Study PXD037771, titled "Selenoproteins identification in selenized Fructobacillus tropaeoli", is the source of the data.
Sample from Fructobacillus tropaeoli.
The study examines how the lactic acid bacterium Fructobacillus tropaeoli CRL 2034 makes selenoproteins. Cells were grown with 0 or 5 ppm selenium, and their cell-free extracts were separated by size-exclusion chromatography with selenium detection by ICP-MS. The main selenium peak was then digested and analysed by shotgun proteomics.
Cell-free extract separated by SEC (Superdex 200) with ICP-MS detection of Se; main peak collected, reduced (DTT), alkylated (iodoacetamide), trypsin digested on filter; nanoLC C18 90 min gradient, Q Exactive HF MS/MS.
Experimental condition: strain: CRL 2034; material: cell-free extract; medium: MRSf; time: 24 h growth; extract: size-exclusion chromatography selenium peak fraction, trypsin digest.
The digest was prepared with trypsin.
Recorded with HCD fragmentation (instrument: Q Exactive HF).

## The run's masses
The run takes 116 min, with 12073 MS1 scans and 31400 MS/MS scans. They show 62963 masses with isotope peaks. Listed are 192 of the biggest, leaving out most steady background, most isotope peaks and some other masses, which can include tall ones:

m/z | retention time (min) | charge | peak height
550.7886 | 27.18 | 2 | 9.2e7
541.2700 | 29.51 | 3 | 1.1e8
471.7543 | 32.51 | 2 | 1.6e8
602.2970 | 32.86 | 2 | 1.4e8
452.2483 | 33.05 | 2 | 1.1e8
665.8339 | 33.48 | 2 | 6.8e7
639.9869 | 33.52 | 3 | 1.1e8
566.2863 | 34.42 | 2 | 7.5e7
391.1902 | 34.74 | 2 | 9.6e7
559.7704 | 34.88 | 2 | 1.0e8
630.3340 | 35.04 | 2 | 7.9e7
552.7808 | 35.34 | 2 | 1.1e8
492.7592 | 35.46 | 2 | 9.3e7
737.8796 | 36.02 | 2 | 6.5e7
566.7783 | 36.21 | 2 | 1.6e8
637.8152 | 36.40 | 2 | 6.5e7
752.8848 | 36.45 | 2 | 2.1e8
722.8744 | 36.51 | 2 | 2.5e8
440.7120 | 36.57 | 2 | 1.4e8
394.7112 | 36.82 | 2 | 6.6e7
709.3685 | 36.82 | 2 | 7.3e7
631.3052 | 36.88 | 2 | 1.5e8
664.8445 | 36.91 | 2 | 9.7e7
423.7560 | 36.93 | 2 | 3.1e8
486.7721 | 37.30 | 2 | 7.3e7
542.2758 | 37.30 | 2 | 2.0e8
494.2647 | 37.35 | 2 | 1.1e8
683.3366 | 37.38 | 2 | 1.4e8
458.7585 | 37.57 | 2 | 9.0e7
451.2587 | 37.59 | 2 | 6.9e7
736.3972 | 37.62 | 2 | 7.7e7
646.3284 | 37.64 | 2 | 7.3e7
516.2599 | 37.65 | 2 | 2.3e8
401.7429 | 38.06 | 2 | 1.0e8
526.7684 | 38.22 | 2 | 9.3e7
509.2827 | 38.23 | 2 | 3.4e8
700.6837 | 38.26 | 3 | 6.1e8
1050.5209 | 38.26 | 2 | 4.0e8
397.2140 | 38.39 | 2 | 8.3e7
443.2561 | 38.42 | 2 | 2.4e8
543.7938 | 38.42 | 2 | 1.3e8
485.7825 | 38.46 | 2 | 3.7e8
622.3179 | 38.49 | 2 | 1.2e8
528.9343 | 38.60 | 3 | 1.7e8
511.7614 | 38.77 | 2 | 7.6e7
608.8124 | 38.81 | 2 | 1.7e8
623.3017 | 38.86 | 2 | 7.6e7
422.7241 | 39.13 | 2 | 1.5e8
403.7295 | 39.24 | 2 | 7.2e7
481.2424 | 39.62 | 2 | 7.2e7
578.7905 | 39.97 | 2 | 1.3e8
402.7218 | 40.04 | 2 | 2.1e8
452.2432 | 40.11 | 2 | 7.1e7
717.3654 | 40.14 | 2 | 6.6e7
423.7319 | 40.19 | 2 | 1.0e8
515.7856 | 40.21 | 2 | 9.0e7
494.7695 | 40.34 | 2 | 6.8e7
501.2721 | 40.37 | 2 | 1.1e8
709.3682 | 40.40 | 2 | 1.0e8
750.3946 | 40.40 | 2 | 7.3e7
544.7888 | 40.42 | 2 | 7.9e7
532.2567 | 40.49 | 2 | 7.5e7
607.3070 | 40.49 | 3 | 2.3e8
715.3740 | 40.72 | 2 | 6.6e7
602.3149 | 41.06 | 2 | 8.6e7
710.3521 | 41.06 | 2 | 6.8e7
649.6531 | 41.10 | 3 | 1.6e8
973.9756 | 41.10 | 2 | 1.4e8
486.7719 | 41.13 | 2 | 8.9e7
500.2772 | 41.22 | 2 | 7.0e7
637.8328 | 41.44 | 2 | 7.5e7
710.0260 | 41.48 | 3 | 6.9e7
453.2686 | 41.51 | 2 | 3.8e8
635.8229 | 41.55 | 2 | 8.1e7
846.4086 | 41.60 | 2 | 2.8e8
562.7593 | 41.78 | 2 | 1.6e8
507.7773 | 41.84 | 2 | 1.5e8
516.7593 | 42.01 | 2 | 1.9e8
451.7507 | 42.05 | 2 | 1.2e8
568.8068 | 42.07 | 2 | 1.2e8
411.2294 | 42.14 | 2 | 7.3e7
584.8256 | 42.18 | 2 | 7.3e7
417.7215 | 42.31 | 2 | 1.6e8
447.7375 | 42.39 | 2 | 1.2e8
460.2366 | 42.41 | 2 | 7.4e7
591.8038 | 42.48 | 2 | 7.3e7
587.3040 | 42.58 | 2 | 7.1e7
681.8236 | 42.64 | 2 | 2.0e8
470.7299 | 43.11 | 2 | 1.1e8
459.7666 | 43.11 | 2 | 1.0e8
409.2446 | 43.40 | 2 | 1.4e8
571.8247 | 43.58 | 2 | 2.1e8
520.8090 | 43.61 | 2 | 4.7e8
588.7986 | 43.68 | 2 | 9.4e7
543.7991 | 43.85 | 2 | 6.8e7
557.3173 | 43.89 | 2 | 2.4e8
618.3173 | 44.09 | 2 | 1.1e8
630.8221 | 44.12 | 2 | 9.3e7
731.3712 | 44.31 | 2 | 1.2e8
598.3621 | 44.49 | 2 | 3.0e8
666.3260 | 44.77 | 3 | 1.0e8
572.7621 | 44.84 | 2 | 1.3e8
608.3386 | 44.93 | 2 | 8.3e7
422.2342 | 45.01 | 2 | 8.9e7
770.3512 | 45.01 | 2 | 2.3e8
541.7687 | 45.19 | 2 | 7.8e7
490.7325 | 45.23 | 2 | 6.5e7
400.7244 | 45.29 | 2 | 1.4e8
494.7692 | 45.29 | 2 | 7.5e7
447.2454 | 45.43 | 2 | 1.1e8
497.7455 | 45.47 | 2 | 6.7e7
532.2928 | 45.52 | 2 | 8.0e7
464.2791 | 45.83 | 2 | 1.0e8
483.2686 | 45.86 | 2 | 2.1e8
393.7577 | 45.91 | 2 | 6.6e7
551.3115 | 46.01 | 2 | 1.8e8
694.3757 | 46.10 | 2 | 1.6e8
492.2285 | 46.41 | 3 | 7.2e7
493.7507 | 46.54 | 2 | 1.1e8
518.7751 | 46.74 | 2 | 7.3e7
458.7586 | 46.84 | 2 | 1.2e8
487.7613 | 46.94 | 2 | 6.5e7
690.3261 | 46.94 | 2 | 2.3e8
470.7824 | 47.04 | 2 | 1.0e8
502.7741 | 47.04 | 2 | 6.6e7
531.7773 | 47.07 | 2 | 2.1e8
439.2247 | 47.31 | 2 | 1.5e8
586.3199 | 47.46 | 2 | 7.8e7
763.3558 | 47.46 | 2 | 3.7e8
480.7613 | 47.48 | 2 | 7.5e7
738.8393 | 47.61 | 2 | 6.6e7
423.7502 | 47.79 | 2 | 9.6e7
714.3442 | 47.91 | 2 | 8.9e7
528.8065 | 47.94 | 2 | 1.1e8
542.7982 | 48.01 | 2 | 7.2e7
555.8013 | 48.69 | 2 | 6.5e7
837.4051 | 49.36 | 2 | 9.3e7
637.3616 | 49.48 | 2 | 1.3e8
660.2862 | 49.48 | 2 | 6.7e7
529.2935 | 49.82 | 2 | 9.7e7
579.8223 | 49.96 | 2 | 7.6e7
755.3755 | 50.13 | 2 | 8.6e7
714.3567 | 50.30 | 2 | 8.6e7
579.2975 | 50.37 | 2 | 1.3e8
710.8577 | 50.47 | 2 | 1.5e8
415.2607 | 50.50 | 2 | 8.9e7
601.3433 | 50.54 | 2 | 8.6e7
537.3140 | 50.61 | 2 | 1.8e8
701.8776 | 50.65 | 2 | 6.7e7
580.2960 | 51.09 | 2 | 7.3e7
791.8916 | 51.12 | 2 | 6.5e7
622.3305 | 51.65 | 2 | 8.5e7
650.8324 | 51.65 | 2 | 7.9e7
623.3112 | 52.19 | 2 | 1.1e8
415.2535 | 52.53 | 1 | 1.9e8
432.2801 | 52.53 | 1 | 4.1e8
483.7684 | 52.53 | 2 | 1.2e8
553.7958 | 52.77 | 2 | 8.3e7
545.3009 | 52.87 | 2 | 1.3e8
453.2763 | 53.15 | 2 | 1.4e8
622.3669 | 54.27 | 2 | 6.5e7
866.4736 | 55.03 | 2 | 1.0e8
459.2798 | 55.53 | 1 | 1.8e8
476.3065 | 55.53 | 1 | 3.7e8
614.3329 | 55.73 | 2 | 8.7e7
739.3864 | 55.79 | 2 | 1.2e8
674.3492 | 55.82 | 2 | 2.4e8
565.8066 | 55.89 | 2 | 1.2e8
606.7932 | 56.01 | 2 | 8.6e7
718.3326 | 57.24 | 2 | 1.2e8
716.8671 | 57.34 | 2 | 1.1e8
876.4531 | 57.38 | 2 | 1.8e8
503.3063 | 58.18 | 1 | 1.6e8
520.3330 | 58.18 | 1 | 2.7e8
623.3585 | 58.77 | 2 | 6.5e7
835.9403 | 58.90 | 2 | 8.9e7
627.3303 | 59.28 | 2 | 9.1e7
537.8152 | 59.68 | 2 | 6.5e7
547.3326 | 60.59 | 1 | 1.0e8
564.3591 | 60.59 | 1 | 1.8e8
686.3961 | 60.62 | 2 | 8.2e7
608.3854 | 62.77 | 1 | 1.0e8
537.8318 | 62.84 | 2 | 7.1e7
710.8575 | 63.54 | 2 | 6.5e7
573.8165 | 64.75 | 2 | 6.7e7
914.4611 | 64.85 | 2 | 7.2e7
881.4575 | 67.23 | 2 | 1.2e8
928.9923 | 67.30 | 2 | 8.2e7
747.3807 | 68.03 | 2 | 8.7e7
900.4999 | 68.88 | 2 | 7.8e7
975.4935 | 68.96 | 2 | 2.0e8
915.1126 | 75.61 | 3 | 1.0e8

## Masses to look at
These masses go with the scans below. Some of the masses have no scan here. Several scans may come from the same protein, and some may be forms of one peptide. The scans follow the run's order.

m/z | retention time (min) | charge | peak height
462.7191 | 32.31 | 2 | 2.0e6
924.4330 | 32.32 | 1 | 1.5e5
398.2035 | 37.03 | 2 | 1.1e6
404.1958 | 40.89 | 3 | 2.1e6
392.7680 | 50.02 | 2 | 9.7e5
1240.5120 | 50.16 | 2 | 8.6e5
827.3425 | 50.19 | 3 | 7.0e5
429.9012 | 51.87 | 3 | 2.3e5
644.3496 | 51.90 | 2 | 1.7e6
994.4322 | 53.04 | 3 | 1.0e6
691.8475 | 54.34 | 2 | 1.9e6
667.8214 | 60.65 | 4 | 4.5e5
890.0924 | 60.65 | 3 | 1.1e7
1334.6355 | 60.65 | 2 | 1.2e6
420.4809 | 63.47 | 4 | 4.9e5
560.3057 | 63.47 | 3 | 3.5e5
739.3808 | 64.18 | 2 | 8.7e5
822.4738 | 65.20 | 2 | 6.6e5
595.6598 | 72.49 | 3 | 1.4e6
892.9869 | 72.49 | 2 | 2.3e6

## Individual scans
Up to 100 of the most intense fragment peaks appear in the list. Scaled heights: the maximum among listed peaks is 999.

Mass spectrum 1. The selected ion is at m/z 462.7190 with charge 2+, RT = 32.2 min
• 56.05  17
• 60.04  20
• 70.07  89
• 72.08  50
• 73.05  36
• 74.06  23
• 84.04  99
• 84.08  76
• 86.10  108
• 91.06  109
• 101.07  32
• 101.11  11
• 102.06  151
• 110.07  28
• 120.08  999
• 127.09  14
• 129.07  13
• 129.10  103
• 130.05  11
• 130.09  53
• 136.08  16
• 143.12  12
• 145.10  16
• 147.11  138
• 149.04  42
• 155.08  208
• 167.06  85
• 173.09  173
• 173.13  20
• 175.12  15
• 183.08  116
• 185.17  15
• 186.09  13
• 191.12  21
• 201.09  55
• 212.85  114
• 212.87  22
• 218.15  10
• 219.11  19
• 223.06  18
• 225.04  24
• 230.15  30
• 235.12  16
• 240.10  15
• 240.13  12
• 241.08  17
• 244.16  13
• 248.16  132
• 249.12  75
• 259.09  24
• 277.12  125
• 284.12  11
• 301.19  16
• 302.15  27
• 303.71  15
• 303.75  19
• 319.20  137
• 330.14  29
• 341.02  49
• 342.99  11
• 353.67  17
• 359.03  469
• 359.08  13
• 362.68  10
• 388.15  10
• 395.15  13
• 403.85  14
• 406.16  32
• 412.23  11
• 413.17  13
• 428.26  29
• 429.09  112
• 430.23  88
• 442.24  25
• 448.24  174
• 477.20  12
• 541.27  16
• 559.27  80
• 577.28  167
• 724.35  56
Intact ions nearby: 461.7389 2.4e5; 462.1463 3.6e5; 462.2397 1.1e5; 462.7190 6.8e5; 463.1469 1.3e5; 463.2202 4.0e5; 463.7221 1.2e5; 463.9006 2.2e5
Peaks accounted for: 147.11 = y1 +K; 248.16 = y2 +T; 319.20 = y3 +A; 448.24 = y4 +E; 577.28 = y5 +E; 724.35 = y6 +F; 362.68 = y6 2+; 201.09 = b2 +EA; 477.20 = b4 +FE; 129.10 = y1-H2O; 130.09 = y1-NH3; 230.15 = y2-H2O; 301.19 = y3-H2O; 430.23 = y4-H2O; 559.27 = y5-H2O; 353.67 = y6-H2O 2+; 183.08 = b2-H2O; 102.06 = a1; 173.09 = a2; 191.12 = internal-AF-CO; 219.11 = internal-AF; 249.12 = internal-FE-CO; 259.09 = internal-EE; 277.12 = internal-FE; 388.15 = internal-FEE-H2O; 406.16 = internal-FEE; 74.06 = imm(T); 84.04 = imm(E-H2O); 84.08 = imm(K-NH3); 101.11 = imm(K); 120.08 = imm(F)
Possible peptides:
- EAFEEATK (prob. 99%)

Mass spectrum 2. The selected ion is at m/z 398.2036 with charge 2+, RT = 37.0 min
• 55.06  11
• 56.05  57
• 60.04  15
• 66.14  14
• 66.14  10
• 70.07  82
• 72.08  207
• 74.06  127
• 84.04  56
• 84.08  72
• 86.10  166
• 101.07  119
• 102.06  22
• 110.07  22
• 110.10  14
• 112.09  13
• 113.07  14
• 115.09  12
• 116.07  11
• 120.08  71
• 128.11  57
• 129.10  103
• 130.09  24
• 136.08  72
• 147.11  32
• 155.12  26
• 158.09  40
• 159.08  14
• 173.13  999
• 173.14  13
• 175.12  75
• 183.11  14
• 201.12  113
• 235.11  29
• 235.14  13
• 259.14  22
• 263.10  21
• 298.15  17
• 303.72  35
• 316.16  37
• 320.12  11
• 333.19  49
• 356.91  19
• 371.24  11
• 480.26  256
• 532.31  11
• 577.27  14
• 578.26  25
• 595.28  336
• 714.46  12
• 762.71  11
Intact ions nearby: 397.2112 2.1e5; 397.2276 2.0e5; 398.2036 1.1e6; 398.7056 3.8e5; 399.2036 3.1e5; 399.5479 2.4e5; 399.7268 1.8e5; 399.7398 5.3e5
Peaks accounted for: 175.12 = y1 +R; 333.19 = y3 +GT; 480.26 = y4 +F; 595.28 = y5 +D; 201.12 = b2 +TV; 158.09 = y1-NH3; 259.14 = y2-NH3; 316.16 = y3-NH3; 577.27 = y5-H2O; 578.26 = y5-NH3; 183.11 = b2-H2O; 74.06 = a1; 173.13 = a2; 159.08 = internal-GT; 235.11 = internal-DF-CO; 263.10 = internal-DF; 320.12 = internal-DFG; 72.08 = imm(V); 112.09 = imm(R-NH3); 120.08 = imm(F)
Possible peptides:
- TVDFGTR (prob. 99%)

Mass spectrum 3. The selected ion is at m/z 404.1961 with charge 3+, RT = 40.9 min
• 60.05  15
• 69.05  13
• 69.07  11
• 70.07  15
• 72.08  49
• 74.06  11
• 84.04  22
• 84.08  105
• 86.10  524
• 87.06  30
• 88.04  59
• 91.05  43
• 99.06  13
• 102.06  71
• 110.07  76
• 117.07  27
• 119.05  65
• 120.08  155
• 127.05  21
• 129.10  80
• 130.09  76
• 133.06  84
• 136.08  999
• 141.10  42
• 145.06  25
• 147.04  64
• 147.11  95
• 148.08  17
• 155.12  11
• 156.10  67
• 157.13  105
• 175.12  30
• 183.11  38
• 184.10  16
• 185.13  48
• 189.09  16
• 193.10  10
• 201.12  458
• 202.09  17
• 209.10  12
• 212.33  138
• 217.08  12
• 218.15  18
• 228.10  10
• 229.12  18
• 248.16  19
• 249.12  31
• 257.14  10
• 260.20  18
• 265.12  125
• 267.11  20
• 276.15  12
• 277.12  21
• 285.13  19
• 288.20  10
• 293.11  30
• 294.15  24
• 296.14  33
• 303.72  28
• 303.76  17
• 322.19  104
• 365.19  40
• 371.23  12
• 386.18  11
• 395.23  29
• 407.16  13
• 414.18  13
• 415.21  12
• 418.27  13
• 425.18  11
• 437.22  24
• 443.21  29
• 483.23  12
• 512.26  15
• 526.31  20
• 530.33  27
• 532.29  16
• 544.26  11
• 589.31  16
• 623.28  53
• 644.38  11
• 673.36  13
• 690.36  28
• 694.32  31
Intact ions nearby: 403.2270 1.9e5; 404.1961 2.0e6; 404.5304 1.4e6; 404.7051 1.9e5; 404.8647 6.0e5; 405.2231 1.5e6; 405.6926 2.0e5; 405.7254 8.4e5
Peaks accounted for: 147.11 = y1 +K; 74.06 = y1 2+; 248.16 = y2 +T; 395.23 = y3 +F; 532.29 = y4 +H; 589.31 = y5 +G; 690.36 = y6 +T; 229.12 = b2 +DI; 129.10 = y1-H2O; 130.09 = y1-NH3; 88.04 = a1; 201.12 = a2; 249.12 = internal-FT; 257.14 = internal-HF-CO; 265.12 = internal-YE-CO; 285.13 = internal-HF; 293.11 = internal-YE; 296.14 = internal-TGH; 386.18 = internal-HFT; 443.21 = internal-TGHF; 84.04 = imm(E-H2O); 84.08 = imm(K-NH3); 86.10 = imm(L/I); 102.06 = imm(E); 110.07 = imm(H); 120.08 = imm(F); 136.08 = imm(Y)
Possible peptides:
- DIYETGHFTK (prob. 70%)
- something else (prob. 30%)

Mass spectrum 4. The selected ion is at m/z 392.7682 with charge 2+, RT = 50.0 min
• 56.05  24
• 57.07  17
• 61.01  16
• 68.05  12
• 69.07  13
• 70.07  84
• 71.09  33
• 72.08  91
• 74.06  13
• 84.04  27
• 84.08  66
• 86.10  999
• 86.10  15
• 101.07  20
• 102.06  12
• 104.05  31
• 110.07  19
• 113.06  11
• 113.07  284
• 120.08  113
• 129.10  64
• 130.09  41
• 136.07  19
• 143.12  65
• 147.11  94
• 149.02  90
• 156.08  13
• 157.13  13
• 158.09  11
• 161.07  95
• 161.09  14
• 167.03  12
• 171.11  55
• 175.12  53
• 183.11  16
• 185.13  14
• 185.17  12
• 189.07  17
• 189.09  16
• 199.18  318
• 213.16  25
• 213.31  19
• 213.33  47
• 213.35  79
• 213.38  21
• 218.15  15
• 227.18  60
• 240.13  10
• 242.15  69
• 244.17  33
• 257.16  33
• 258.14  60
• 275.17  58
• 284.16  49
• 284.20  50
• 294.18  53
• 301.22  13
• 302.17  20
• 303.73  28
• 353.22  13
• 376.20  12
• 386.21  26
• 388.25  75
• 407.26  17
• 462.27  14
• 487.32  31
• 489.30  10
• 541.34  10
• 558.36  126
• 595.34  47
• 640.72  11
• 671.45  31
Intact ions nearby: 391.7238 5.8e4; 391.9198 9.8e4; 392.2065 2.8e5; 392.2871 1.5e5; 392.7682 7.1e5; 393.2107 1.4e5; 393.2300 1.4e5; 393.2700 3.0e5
Peaks accounted for: 147.11 = y1 +K; 275.17 = y2 +Q; 388.25 = y3 +L; 487.32 = y4 +V; 244.17 = y4 2+; 558.36 = y5 +A; 671.45 = y6 +L; 227.18 = b2 +LL; 129.10 = y1-H2O; 130.09 = y1-NH3; 257.16 = y2-H2O; 258.14 = y2-NH3; 541.34 = y5-NH3; 199.18 = a2; 143.12 = internal-AV-CO; 157.13 = internal-LA-CO; 171.11 = internal-AV; 185.13 = internal-LA; 185.17 = internal-VL-CO; 213.16 = internal-VL; 242.15 = internal-LQ; 284.20 = internal-LAV; 72.08 = imm(V); 84.04 = imm(Q-NH3); 84.08 = imm(K-NH3); 86.10 = imm(L/I); 101.07 = imm(Q)
Possible peptides:
- LLAVLQK (prob. 99%)

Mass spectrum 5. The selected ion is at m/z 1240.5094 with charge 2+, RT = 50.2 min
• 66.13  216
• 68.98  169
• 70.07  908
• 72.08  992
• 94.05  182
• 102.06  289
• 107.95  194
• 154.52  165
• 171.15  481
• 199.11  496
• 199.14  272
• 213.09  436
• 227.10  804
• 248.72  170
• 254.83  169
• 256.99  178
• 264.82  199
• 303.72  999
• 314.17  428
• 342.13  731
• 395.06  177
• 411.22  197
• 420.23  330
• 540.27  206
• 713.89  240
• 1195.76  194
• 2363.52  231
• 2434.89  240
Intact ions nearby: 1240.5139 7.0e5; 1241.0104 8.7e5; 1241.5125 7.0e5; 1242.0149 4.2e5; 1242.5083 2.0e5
Peaks accounted for: 420.23 = y3 +SWK; 199.14 = b2 +VV; 314.17 = b3 +D; 411.22 = b4 +P; 540.27 = b5 +E; 171.15 = a2; 342.13 = internal-DPE; 70.07 = imm(P); 72.08 = imm(V); 102.06 = imm(E)
Possible peptides:
- VVDPEPEDDDSDDISDSTESWK (prob. 60%)
- something else (prob. 40%)

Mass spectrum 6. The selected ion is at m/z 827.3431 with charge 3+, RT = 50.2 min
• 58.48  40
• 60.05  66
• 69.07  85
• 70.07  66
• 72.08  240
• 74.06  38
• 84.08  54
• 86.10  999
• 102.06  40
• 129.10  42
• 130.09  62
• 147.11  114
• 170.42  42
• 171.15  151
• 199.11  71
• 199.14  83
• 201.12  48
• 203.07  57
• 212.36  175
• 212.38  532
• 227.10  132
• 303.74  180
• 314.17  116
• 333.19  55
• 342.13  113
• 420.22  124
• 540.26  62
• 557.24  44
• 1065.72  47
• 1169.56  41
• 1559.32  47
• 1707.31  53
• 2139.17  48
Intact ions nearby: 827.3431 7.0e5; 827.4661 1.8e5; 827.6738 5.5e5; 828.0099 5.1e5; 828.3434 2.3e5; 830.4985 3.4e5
Peaks accounted for: 147.11 = y1 +K; 74.06 = y1 2+; 333.19 = y2 +W; 420.22 = y3 +S; 199.14 = b2 +VV; 314.17 = b3 +D; 540.26 = b5 +PE; 129.10 = y1-H2O; 130.09 = y1-NH3; 171.15 = a2; 199.11 = internal-PE-CO; 201.12 = internal-IS; 203.07 = internal-DS; 227.10 = internal-PE; 342.13 = internal-DPE; 60.05 = imm(S); 70.07 = imm(P); 72.08 = imm(V); 84.08 = imm(K-NH3); 86.10 = imm(L/I); 102.06 = imm(E)
Possible peptides:
- VVDPEPEDDDSDDISDSTESWK (prob. 90%)

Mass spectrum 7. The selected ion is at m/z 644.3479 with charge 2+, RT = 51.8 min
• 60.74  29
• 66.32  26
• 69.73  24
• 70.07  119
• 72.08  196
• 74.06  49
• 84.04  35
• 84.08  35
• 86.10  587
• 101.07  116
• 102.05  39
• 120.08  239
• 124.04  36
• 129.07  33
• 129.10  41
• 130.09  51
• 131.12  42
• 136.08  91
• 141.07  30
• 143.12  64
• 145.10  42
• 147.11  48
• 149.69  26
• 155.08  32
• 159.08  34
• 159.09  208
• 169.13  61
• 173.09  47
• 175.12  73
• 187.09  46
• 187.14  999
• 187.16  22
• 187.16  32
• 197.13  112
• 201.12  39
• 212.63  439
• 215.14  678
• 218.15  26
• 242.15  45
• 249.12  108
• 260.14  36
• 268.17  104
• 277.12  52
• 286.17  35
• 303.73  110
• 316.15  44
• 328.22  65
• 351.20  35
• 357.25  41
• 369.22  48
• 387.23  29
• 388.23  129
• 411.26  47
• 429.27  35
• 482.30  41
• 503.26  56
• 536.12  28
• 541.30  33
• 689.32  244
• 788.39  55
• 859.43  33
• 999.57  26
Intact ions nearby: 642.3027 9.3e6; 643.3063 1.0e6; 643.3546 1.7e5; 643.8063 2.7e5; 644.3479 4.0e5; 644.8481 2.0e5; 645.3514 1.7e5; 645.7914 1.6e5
Peaks accounted for: 175.12 = y1 +R; 388.23 = y3 +VN; 503.26 = y4 +D; 689.32 = y6 +GE; 788.39 = y7 +V; 859.43 = y8 +A; 215.14 = b2 +TI; 328.22 = b3 +L; 429.27 = b4 +T; 197.13 = b2-H2O; 411.26 = b4-H2O; 482.30 = b5-H2O; 74.06 = a1; 187.14 = a2; 145.10 = internal-TA-CO; 155.08 = internal-TA-H2O; 173.09 = internal-TA; 268.17 = internal-LTA-H2O; 286.17 = internal-LTA; 72.08 = imm(V); 84.04 = imm(E-H2O); 86.10 = imm(L/I); 102.05 = imm(E)
Possible peptides:
- TILTAVGEDVNR (prob. 99%)

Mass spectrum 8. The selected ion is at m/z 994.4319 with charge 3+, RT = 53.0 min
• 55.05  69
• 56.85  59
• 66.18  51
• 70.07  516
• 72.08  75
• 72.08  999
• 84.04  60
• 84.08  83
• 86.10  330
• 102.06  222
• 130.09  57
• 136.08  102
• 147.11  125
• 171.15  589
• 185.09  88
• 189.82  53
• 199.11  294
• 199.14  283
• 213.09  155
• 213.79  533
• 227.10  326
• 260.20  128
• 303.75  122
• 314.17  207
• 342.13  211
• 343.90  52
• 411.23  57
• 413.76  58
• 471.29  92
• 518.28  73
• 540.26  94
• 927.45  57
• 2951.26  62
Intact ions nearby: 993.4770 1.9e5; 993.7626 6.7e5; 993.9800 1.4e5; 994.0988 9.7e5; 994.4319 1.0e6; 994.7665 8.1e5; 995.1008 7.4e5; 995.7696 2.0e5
Peaks accounted for: 147.11 = y1 +K; 260.20 = y2 +L; 518.28 = y4 +EE; 199.14 = b2 +VV; 314.17 = b3 +D; 411.23 = b4 +P; 540.26 = b5 +E; 130.09 = y1-NH3; 171.15 = a2; 185.09 = internal-DP-CO; 199.11 = internal-PE-CO; 213.09 = internal-DP; 227.10 = internal-PE; 342.13 = internal-DPE; 70.07 = imm(P); 72.08 = imm(V); 84.04 = imm(E-H2O); 84.08 = imm(K-NH3); 86.10 = imm(L/I); 102.06 = imm(E)
Possible peptides:
- VVDPEPEDDDSDDISDSTESWKEELK isolated at M+2 (prob. 90%)

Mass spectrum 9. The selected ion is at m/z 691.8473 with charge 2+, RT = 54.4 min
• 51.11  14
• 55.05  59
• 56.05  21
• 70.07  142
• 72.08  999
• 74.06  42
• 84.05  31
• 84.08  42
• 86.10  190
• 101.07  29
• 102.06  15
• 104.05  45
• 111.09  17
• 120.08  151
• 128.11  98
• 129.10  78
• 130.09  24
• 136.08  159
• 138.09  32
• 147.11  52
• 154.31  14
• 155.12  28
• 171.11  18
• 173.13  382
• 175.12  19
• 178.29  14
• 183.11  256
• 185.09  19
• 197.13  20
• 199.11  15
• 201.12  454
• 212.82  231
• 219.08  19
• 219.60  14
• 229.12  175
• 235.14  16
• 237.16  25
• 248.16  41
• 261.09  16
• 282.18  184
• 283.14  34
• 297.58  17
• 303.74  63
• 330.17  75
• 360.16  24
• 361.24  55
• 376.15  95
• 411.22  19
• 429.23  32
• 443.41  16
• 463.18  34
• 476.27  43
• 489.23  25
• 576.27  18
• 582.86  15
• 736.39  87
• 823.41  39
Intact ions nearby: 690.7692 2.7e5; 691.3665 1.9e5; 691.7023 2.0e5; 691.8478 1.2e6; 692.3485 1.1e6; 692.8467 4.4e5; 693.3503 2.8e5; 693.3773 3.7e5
Peaks accounted for: 147.11 = y1 +K; 248.16 = y2 +T; 361.24 = y3 +L; 476.27 = y4 +D; 736.39 = y6 +PY; 823.41 = y7 +S; 201.12 = b2 +VT; 429.23 = b4 +VE; 129.10 = y1-H2O; 130.09 = y1-NH3; 183.11 = b2-H2O; 282.18 = b3-H2O; 411.22 = b4-H2O; 173.13 = a2; 185.09 = internal-SP; 219.08 = internal-MS; 229.12 = internal-VE; 261.09 = internal-EM; 330.17 = internal-TVE; 360.16 = internal-VEM; 376.15 = internal-PYD; 463.18 = internal-SPYD; 489.23 = internal-PYDL; 70.07 = imm(P); 72.08 = imm(V); 74.06 = imm(T); 84.05 = imm(E-H2O); 84.08 = imm(K-NH3); 86.10 = imm(L/I); 102.06 = imm(E); 104.05 = imm(M); 136.08 = imm(Y)
Possible peptides:
- VTVEMSPYDLTK (prob. 99%)

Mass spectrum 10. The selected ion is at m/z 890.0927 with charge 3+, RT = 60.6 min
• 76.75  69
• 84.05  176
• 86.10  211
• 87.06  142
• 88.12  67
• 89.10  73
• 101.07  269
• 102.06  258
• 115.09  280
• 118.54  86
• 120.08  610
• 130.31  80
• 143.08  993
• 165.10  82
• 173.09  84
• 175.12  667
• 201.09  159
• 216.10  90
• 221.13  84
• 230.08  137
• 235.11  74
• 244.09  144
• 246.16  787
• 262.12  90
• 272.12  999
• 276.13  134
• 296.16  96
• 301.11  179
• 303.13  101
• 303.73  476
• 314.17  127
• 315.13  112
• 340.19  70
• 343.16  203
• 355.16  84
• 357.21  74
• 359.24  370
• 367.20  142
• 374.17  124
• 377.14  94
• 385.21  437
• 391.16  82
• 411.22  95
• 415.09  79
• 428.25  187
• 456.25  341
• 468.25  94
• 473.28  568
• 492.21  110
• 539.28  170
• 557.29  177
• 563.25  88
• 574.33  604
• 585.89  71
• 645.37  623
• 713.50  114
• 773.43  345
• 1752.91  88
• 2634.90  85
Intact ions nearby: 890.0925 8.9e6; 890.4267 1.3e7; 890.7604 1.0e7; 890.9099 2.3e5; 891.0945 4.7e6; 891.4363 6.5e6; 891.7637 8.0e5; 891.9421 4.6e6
Peaks accounted for: 175.12 = y1 +R; 246.16 = y2 +A; 359.24 = y3 +L; 473.28 = y4 +N; 574.33 = y5 +T; 645.37 = y6 +A; 773.43 = y7 +Q; 143.08 = b2 +AA; 272.12 = b3 +E; 385.21 = b4 +L; 456.25 = b5 +A; 557.29 = b6 +T; 367.20 = b4-H2O; 539.28 = b6-H2O; 115.09 = a2; 357.21 = a4; 428.25 = a5; 173.09 = internal-AT; 201.09 = internal-AE; 216.10 = internal-TN; 230.08 = internal-ND; 244.09 = internal-NE; 262.12 = internal-FN; 276.13 = internal-FQ; 296.16 = internal-AEL-H2O; 301.11 = internal-AND; 303.13 = internal-ASSG; 314.17 = internal-AEL; 315.13 = internal-NEA; 377.14 = internal-NDF; 391.16 = internal-FNE; 492.21 = internal-TFNE; 84.05 = imm(E-H2O); 86.10 = imm(L/I); 87.06 = imm(N); 101.07 = imm(Q); 102.06 = imm(E); 120.08 = imm(F)
Possible peptides:
- AAELATFNEASSGAANDFQQATNLAR (prob. 90%)

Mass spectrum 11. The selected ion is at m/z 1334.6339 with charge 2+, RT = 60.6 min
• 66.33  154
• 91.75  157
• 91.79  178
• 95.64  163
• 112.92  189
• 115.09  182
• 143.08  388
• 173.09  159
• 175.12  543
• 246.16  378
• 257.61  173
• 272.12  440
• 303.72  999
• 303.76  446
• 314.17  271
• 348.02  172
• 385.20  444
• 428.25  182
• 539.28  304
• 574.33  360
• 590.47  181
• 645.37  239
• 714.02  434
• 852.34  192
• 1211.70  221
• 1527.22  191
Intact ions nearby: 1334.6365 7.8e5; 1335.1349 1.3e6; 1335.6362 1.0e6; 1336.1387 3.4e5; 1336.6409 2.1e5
Same neutral mass as scan 10, at another charge and at about the same time. The peaks in common include scan 10's b2, b3, b4, y1, y2, y5 and y6.
Peaks accounted for: 175.12 = y1 +R; 246.16 = y2 +A; 574.33 = y5 +TNL; 645.37 = y6 +A; 143.08 = b2 +AA; 272.12 = b3 +E; 385.20 = b4 +L; 539.28 = b6-H2O; 115.09 = a2; 173.09 = internal-AT; 314.17 = internal-AEL
Possible peptides:
- AAELATFNEASSGAANDFQQATNLAR (prob. 90%)

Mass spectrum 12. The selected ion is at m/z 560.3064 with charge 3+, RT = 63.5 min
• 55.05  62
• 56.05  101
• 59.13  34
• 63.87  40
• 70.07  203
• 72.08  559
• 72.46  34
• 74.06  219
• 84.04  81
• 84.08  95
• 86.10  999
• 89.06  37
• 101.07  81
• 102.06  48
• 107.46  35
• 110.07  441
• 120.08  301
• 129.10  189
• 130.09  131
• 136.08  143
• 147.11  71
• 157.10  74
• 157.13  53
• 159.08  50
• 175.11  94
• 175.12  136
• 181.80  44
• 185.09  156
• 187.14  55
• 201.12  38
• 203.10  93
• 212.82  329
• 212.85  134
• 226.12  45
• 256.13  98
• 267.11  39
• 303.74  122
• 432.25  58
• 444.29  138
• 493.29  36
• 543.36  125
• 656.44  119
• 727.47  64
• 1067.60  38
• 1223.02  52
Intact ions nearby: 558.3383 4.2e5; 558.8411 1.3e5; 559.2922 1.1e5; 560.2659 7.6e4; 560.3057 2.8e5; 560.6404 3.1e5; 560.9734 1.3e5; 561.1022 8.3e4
Peaks accounted for: 175.12 = y1 +R; 444.29 = y4 +GLV; 543.36 = y5 +V; 656.44 = y6 +L; 727.47 = y7 +A; 203.10 = b2 +TT; 185.09 = b2-H2O; 256.13 = b3-H2O; 74.06 = a1; 175.11 = a2; 129.10 = internal-VG-CO; 157.10 = internal-VG; 267.11 = internal-HE; 72.08 = imm(V); 84.04 = imm(E-H2O); 86.10 = imm(L/I); 102.06 = imm(E); 110.07 = imm(H); 120.08 = imm(F)
Possible peptides:
- TTAFHEAGHALVGLVR (prob. 90%)

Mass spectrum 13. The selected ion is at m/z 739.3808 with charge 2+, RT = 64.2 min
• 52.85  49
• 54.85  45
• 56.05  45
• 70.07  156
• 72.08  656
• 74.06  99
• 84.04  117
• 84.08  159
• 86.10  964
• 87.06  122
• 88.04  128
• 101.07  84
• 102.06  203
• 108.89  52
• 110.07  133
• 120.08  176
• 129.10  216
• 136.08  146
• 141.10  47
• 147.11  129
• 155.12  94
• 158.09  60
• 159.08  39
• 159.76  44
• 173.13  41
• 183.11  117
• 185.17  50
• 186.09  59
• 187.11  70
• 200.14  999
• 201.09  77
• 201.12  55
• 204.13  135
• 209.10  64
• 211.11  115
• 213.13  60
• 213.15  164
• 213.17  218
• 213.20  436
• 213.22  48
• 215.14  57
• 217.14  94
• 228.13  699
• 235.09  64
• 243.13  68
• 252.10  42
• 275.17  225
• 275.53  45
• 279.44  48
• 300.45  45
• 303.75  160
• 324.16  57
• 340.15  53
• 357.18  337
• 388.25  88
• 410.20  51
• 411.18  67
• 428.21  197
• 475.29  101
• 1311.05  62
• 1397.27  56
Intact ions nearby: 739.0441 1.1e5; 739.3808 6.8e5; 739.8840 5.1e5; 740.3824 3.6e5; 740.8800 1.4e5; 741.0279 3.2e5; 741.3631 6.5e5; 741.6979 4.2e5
Peaks accounted for: 147.11 = y1 +K; 204.13 = y2 +G; 275.17 = y3 +A; 388.25 = y4 +I; 475.29 = y5 +S; 228.13 = b2 +NL; 357.18 = b3 +E; 428.21 = b4 +A; 129.10 = y1-H2O; 187.11 = y2-NH3; 211.11 = b2-NH3; 340.15 = b3-NH3; 410.20 = b4-H2O; 411.18 = b4-NH3; 87.06 = a1; 200.14 = a2; 173.13 = internal-SI-CO; 183.11 = internal-SI-H2O; 201.09 = internal-EA; 201.12 = internal-SI; 215.14 = internal-LE-CO; 243.13 = internal-LE; 72.08 = imm(V); 84.04 = imm(E-H2O); 84.08 = imm(K-NH3); 86.10 = imm(L/I); 88.04 = imm(D); 102.06 = imm(E); 120.08 = imm(F)
Possible peptides:
- NLEAVFDDVSIAGK (prob. 99%)

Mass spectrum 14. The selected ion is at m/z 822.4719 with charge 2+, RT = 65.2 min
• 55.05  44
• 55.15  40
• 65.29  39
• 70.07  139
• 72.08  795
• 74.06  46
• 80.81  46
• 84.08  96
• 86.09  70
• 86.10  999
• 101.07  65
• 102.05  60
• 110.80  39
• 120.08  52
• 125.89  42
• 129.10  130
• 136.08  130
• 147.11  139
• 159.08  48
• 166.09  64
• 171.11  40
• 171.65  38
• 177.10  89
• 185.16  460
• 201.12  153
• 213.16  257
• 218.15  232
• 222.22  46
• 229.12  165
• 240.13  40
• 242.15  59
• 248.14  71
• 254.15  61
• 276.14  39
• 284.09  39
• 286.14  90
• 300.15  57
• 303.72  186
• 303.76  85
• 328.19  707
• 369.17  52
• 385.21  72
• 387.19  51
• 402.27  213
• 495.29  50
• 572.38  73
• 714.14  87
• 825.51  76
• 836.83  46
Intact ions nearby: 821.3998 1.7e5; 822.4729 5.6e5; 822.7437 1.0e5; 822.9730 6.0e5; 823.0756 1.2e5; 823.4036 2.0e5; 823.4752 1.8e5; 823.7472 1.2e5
Peaks accounted for: 147.11 = y1 +K; 218.15 = y2 +A; 402.27 = y4 +AI; 572.38 = y6 +GI; 825.51 = y9 +GPV; 213.16 = b2 +VL; 328.19 = b3 +D; 129.10 = y1-H2O; 201.12 = y2-NH3; 185.16 = a2; 159.08 = internal-GT; 171.11 = internal-LG; 229.12 = internal-LD; 242.15 = internal-GIA; 254.15 = internal-GPV; 286.14 = internal-DLG; 387.19 = internal-DLGT; 70.07 = imm(P); 72.08 = imm(V); 74.06 = imm(T); 84.08 = imm(K-NH3); 86.10 = imm(L/I); 136.08 = imm(Y)
Possible peptides:
- VLDLGTGYGPVGIAIAK (prob. 90%)

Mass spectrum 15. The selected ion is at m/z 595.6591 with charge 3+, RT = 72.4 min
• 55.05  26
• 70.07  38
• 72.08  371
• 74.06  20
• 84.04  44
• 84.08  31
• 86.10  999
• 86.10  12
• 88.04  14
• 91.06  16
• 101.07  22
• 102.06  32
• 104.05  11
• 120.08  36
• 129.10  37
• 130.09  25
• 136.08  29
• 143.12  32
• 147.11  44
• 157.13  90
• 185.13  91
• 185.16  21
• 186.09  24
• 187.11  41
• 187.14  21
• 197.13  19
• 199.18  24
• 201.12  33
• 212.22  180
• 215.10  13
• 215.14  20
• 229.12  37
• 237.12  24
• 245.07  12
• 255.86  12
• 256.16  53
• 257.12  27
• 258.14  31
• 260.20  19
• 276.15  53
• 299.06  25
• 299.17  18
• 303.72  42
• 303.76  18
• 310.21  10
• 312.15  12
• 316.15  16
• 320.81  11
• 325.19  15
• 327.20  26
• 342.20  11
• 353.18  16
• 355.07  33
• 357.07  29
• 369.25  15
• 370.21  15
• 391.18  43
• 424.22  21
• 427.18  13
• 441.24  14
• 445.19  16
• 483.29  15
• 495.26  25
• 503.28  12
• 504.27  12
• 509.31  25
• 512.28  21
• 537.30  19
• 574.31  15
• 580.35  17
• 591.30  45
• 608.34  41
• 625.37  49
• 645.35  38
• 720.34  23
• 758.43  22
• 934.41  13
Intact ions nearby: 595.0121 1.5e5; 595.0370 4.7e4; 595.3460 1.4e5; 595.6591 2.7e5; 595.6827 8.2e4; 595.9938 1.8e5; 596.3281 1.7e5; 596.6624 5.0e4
Peaks accounted for: 147.11 = y1 +K; 74.06 = y1 2+; 276.15 = y2 +E; 391.18 = y3 +D; 504.27 = y4 +L; 591.30 = y5 +S; 720.34 = y6 +E; 185.13 = b2 +LA; 256.16 = b3 +A; 369.25 = b4 +I; 625.37 = b7 +ANA; 129.10 = y1-H2O; 130.09 = y1-NH3; 258.14 = y2-H2O; 537.30 = b6-NH3; 608.34 = b7-NH3; 157.13 = a2; 186.09 = internal-AN; 187.11 = internal-DV-CO; 201.12 = internal-SL; 215.10 = internal-DV; 229.12 = internal-LD; 245.07 = internal-DE; 257.12 = internal-ANA; 299.17 = internal-IAN; 316.15 = internal-VES; 327.20 = internal-AAIA; 342.20 = internal-LLD; 370.21 = internal-AIAN; 445.19 = internal-ESLD; 72.08 = imm(V); 84.04 = imm(E-H2O); 84.08 = imm(K-NH3); 86.10 = imm(L/I); 88.04 = imm(D); 102.06 = imm(E)
Possible peptides:
- LAAIANALLDVESLDEK (prob. 99%)

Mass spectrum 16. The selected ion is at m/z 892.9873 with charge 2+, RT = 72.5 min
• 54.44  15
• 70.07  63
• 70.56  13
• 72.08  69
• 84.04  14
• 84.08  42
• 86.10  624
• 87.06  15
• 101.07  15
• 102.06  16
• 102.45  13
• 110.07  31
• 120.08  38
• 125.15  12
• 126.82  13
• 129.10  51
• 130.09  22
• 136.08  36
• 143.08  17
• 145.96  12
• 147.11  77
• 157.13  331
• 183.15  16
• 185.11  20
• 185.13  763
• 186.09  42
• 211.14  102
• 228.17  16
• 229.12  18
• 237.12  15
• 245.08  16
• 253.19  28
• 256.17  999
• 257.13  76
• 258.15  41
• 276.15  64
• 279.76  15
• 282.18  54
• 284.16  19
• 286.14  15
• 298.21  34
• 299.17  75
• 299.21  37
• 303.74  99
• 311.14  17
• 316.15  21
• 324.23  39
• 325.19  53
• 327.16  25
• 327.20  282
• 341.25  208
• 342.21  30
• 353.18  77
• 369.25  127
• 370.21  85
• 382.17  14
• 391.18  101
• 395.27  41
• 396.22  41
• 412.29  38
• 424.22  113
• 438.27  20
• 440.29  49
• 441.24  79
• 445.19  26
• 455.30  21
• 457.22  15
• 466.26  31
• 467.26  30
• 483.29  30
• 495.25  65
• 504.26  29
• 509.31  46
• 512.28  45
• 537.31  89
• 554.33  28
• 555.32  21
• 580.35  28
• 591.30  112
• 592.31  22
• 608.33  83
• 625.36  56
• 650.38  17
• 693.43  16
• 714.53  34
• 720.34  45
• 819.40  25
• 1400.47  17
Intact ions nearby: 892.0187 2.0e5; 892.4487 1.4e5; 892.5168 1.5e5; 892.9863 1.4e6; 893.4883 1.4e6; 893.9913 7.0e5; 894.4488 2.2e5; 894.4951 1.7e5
Same neutral mass as scan 15, at another charge and at about the same time. Recurring here: scan 15's b4, b7, y1, y2, y3, y4, y5 and y6.
Peaks accounted for: 147.11 = y1 +K; 276.15 = y2 +E; 391.18 = y3 +D; 504.26 = y4 +L; 591.30 = y5 +S; 720.34 = y6 +E; 819.40 = y7 +V; 185.13 = b2 +LA; 256.17 = b3 +A; 369.25 = b4 +I; 440.29 = b5 +A; 554.33 = b6 +N; 625.36 = b7 +A; 129.10 = y1-H2O; 130.09 = y1-NH3; 258.15 = y2-H2O; 537.31 = b6-NH3; 608.33 = b7-NH3; 157.13 = a2; 228.17 = a3; 341.25 = a4; 412.29 = a5; 143.08 = internal-AA; 186.09 = internal-AN; 229.12 = internal-LD; 245.08 = internal-DE; 257.13 = internal-ANA; 298.21 = internal-ALL; 299.17 = internal-IAN; 316.15 = internal-VES; 327.20 = internal-AAIA; 370.21 = internal-AIAN; 445.19 = internal-ESLD; 72.08 = imm(V); 84.04 = imm(E-H2O); 84.08 = imm(K-NH3); 86.10 = imm(L/I); 87.06 = imm(N); 102.06 = imm(E)
Possible peptides:
- LAAIANALLDVESLDEK (prob. 99%)

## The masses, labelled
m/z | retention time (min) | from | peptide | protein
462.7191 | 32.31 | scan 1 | EAFEEATK | ftsH
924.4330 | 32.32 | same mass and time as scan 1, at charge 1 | EAFEEATK | ftsH
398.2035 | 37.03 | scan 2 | TVDFGTR | 16S RNA G1207 methylase RsmC (A0A3F3H0Z7)
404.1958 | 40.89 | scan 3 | DIYETGHFTK (uncertain) | ftsH, if the peptide is right
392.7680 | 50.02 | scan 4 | LLAVLQK | 16S RNA G1207 methylase RsmC (A0A3F3H0Z7)
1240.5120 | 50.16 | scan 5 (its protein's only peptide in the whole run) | VVDPEPEDDDSDDISDSTESWK (uncertain) | Restriction endonuclease Mrr (Mrr) (A0ABM9MXT2), if the peptide is right (rests on one peptide)
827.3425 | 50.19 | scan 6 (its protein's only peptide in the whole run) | VVDPEPEDDDSDDISDSTESWK | Restriction endonuclease Mrr (Mrr) (A0ABM9MXT2) (rests on one peptide)
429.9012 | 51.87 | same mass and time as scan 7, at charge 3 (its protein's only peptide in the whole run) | TILTAVGEDVNR | folE (rests on one peptide)
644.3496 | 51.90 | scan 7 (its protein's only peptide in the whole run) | TILTAVGEDVNR | folE (rests on one peptide)
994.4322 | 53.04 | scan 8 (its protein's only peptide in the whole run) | VVDPEPEDDDSDDISDSTESWKEELK isolated at M+2 | Restriction endonuclease Mrr (Mrr) (A0ABM9MXT2) (rests on one peptide)
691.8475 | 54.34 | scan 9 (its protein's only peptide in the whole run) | VTVEMSPYDLTK | infA (rests on one peptide)
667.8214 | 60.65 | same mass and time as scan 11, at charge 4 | AAELATFNEASSGAANDFQQATNLAR | ftsH
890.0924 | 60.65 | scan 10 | AAELATFNEASSGAANDFQQATNLAR | ftsH
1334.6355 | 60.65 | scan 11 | AAELATFNEASSGAANDFQQATNLAR | ftsH
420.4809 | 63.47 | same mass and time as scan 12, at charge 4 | TTAFHEAGHALVGLVR | ftsH
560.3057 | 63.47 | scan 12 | TTAFHEAGHALVGLVR | ftsH
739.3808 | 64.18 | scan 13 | NLEAVFDDVSIAGK | 16S RNA G1207 methylase RsmC (A0A3F3H0Z7)
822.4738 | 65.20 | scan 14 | VLDLGTGYGPVGIAIAK | 16S RNA G1207 methylase RsmC (A0A3F3H0Z7)
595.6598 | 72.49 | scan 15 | LAAIANALLDVESLDEK | ftsH
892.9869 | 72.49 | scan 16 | LAAIANALLDVESLDEK | ftsH

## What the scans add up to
- Scans 1, 10, 11, 12, 15 and 16: 4 peptides of ATP-dependent zinc metalloprotease FtsH (ftsH, A0ABN9YVI6). These scans cover residues 447-462, 511-536, 588-595 and 604-620 of its 692 residues. Scan 3 may belong here too.
- Scans 2, 4, 13 and 14: 4 peptides of 16S RNA G1207 methylase RsmC (FTRO_0070790, A0A3F3H0Z7). These scans cover residues 54-60, 76-92, 172-178 and 188-201 of its 213 residues.
- Scans 6 and 8: 2 peptides of Restriction endonuclease Mrr (Mrr) (R53137_KAKDMLNK_01133, A0ABM9MXT2). These scans cover residues 148-173 of its 317 residues. Scan 5 may belong here too.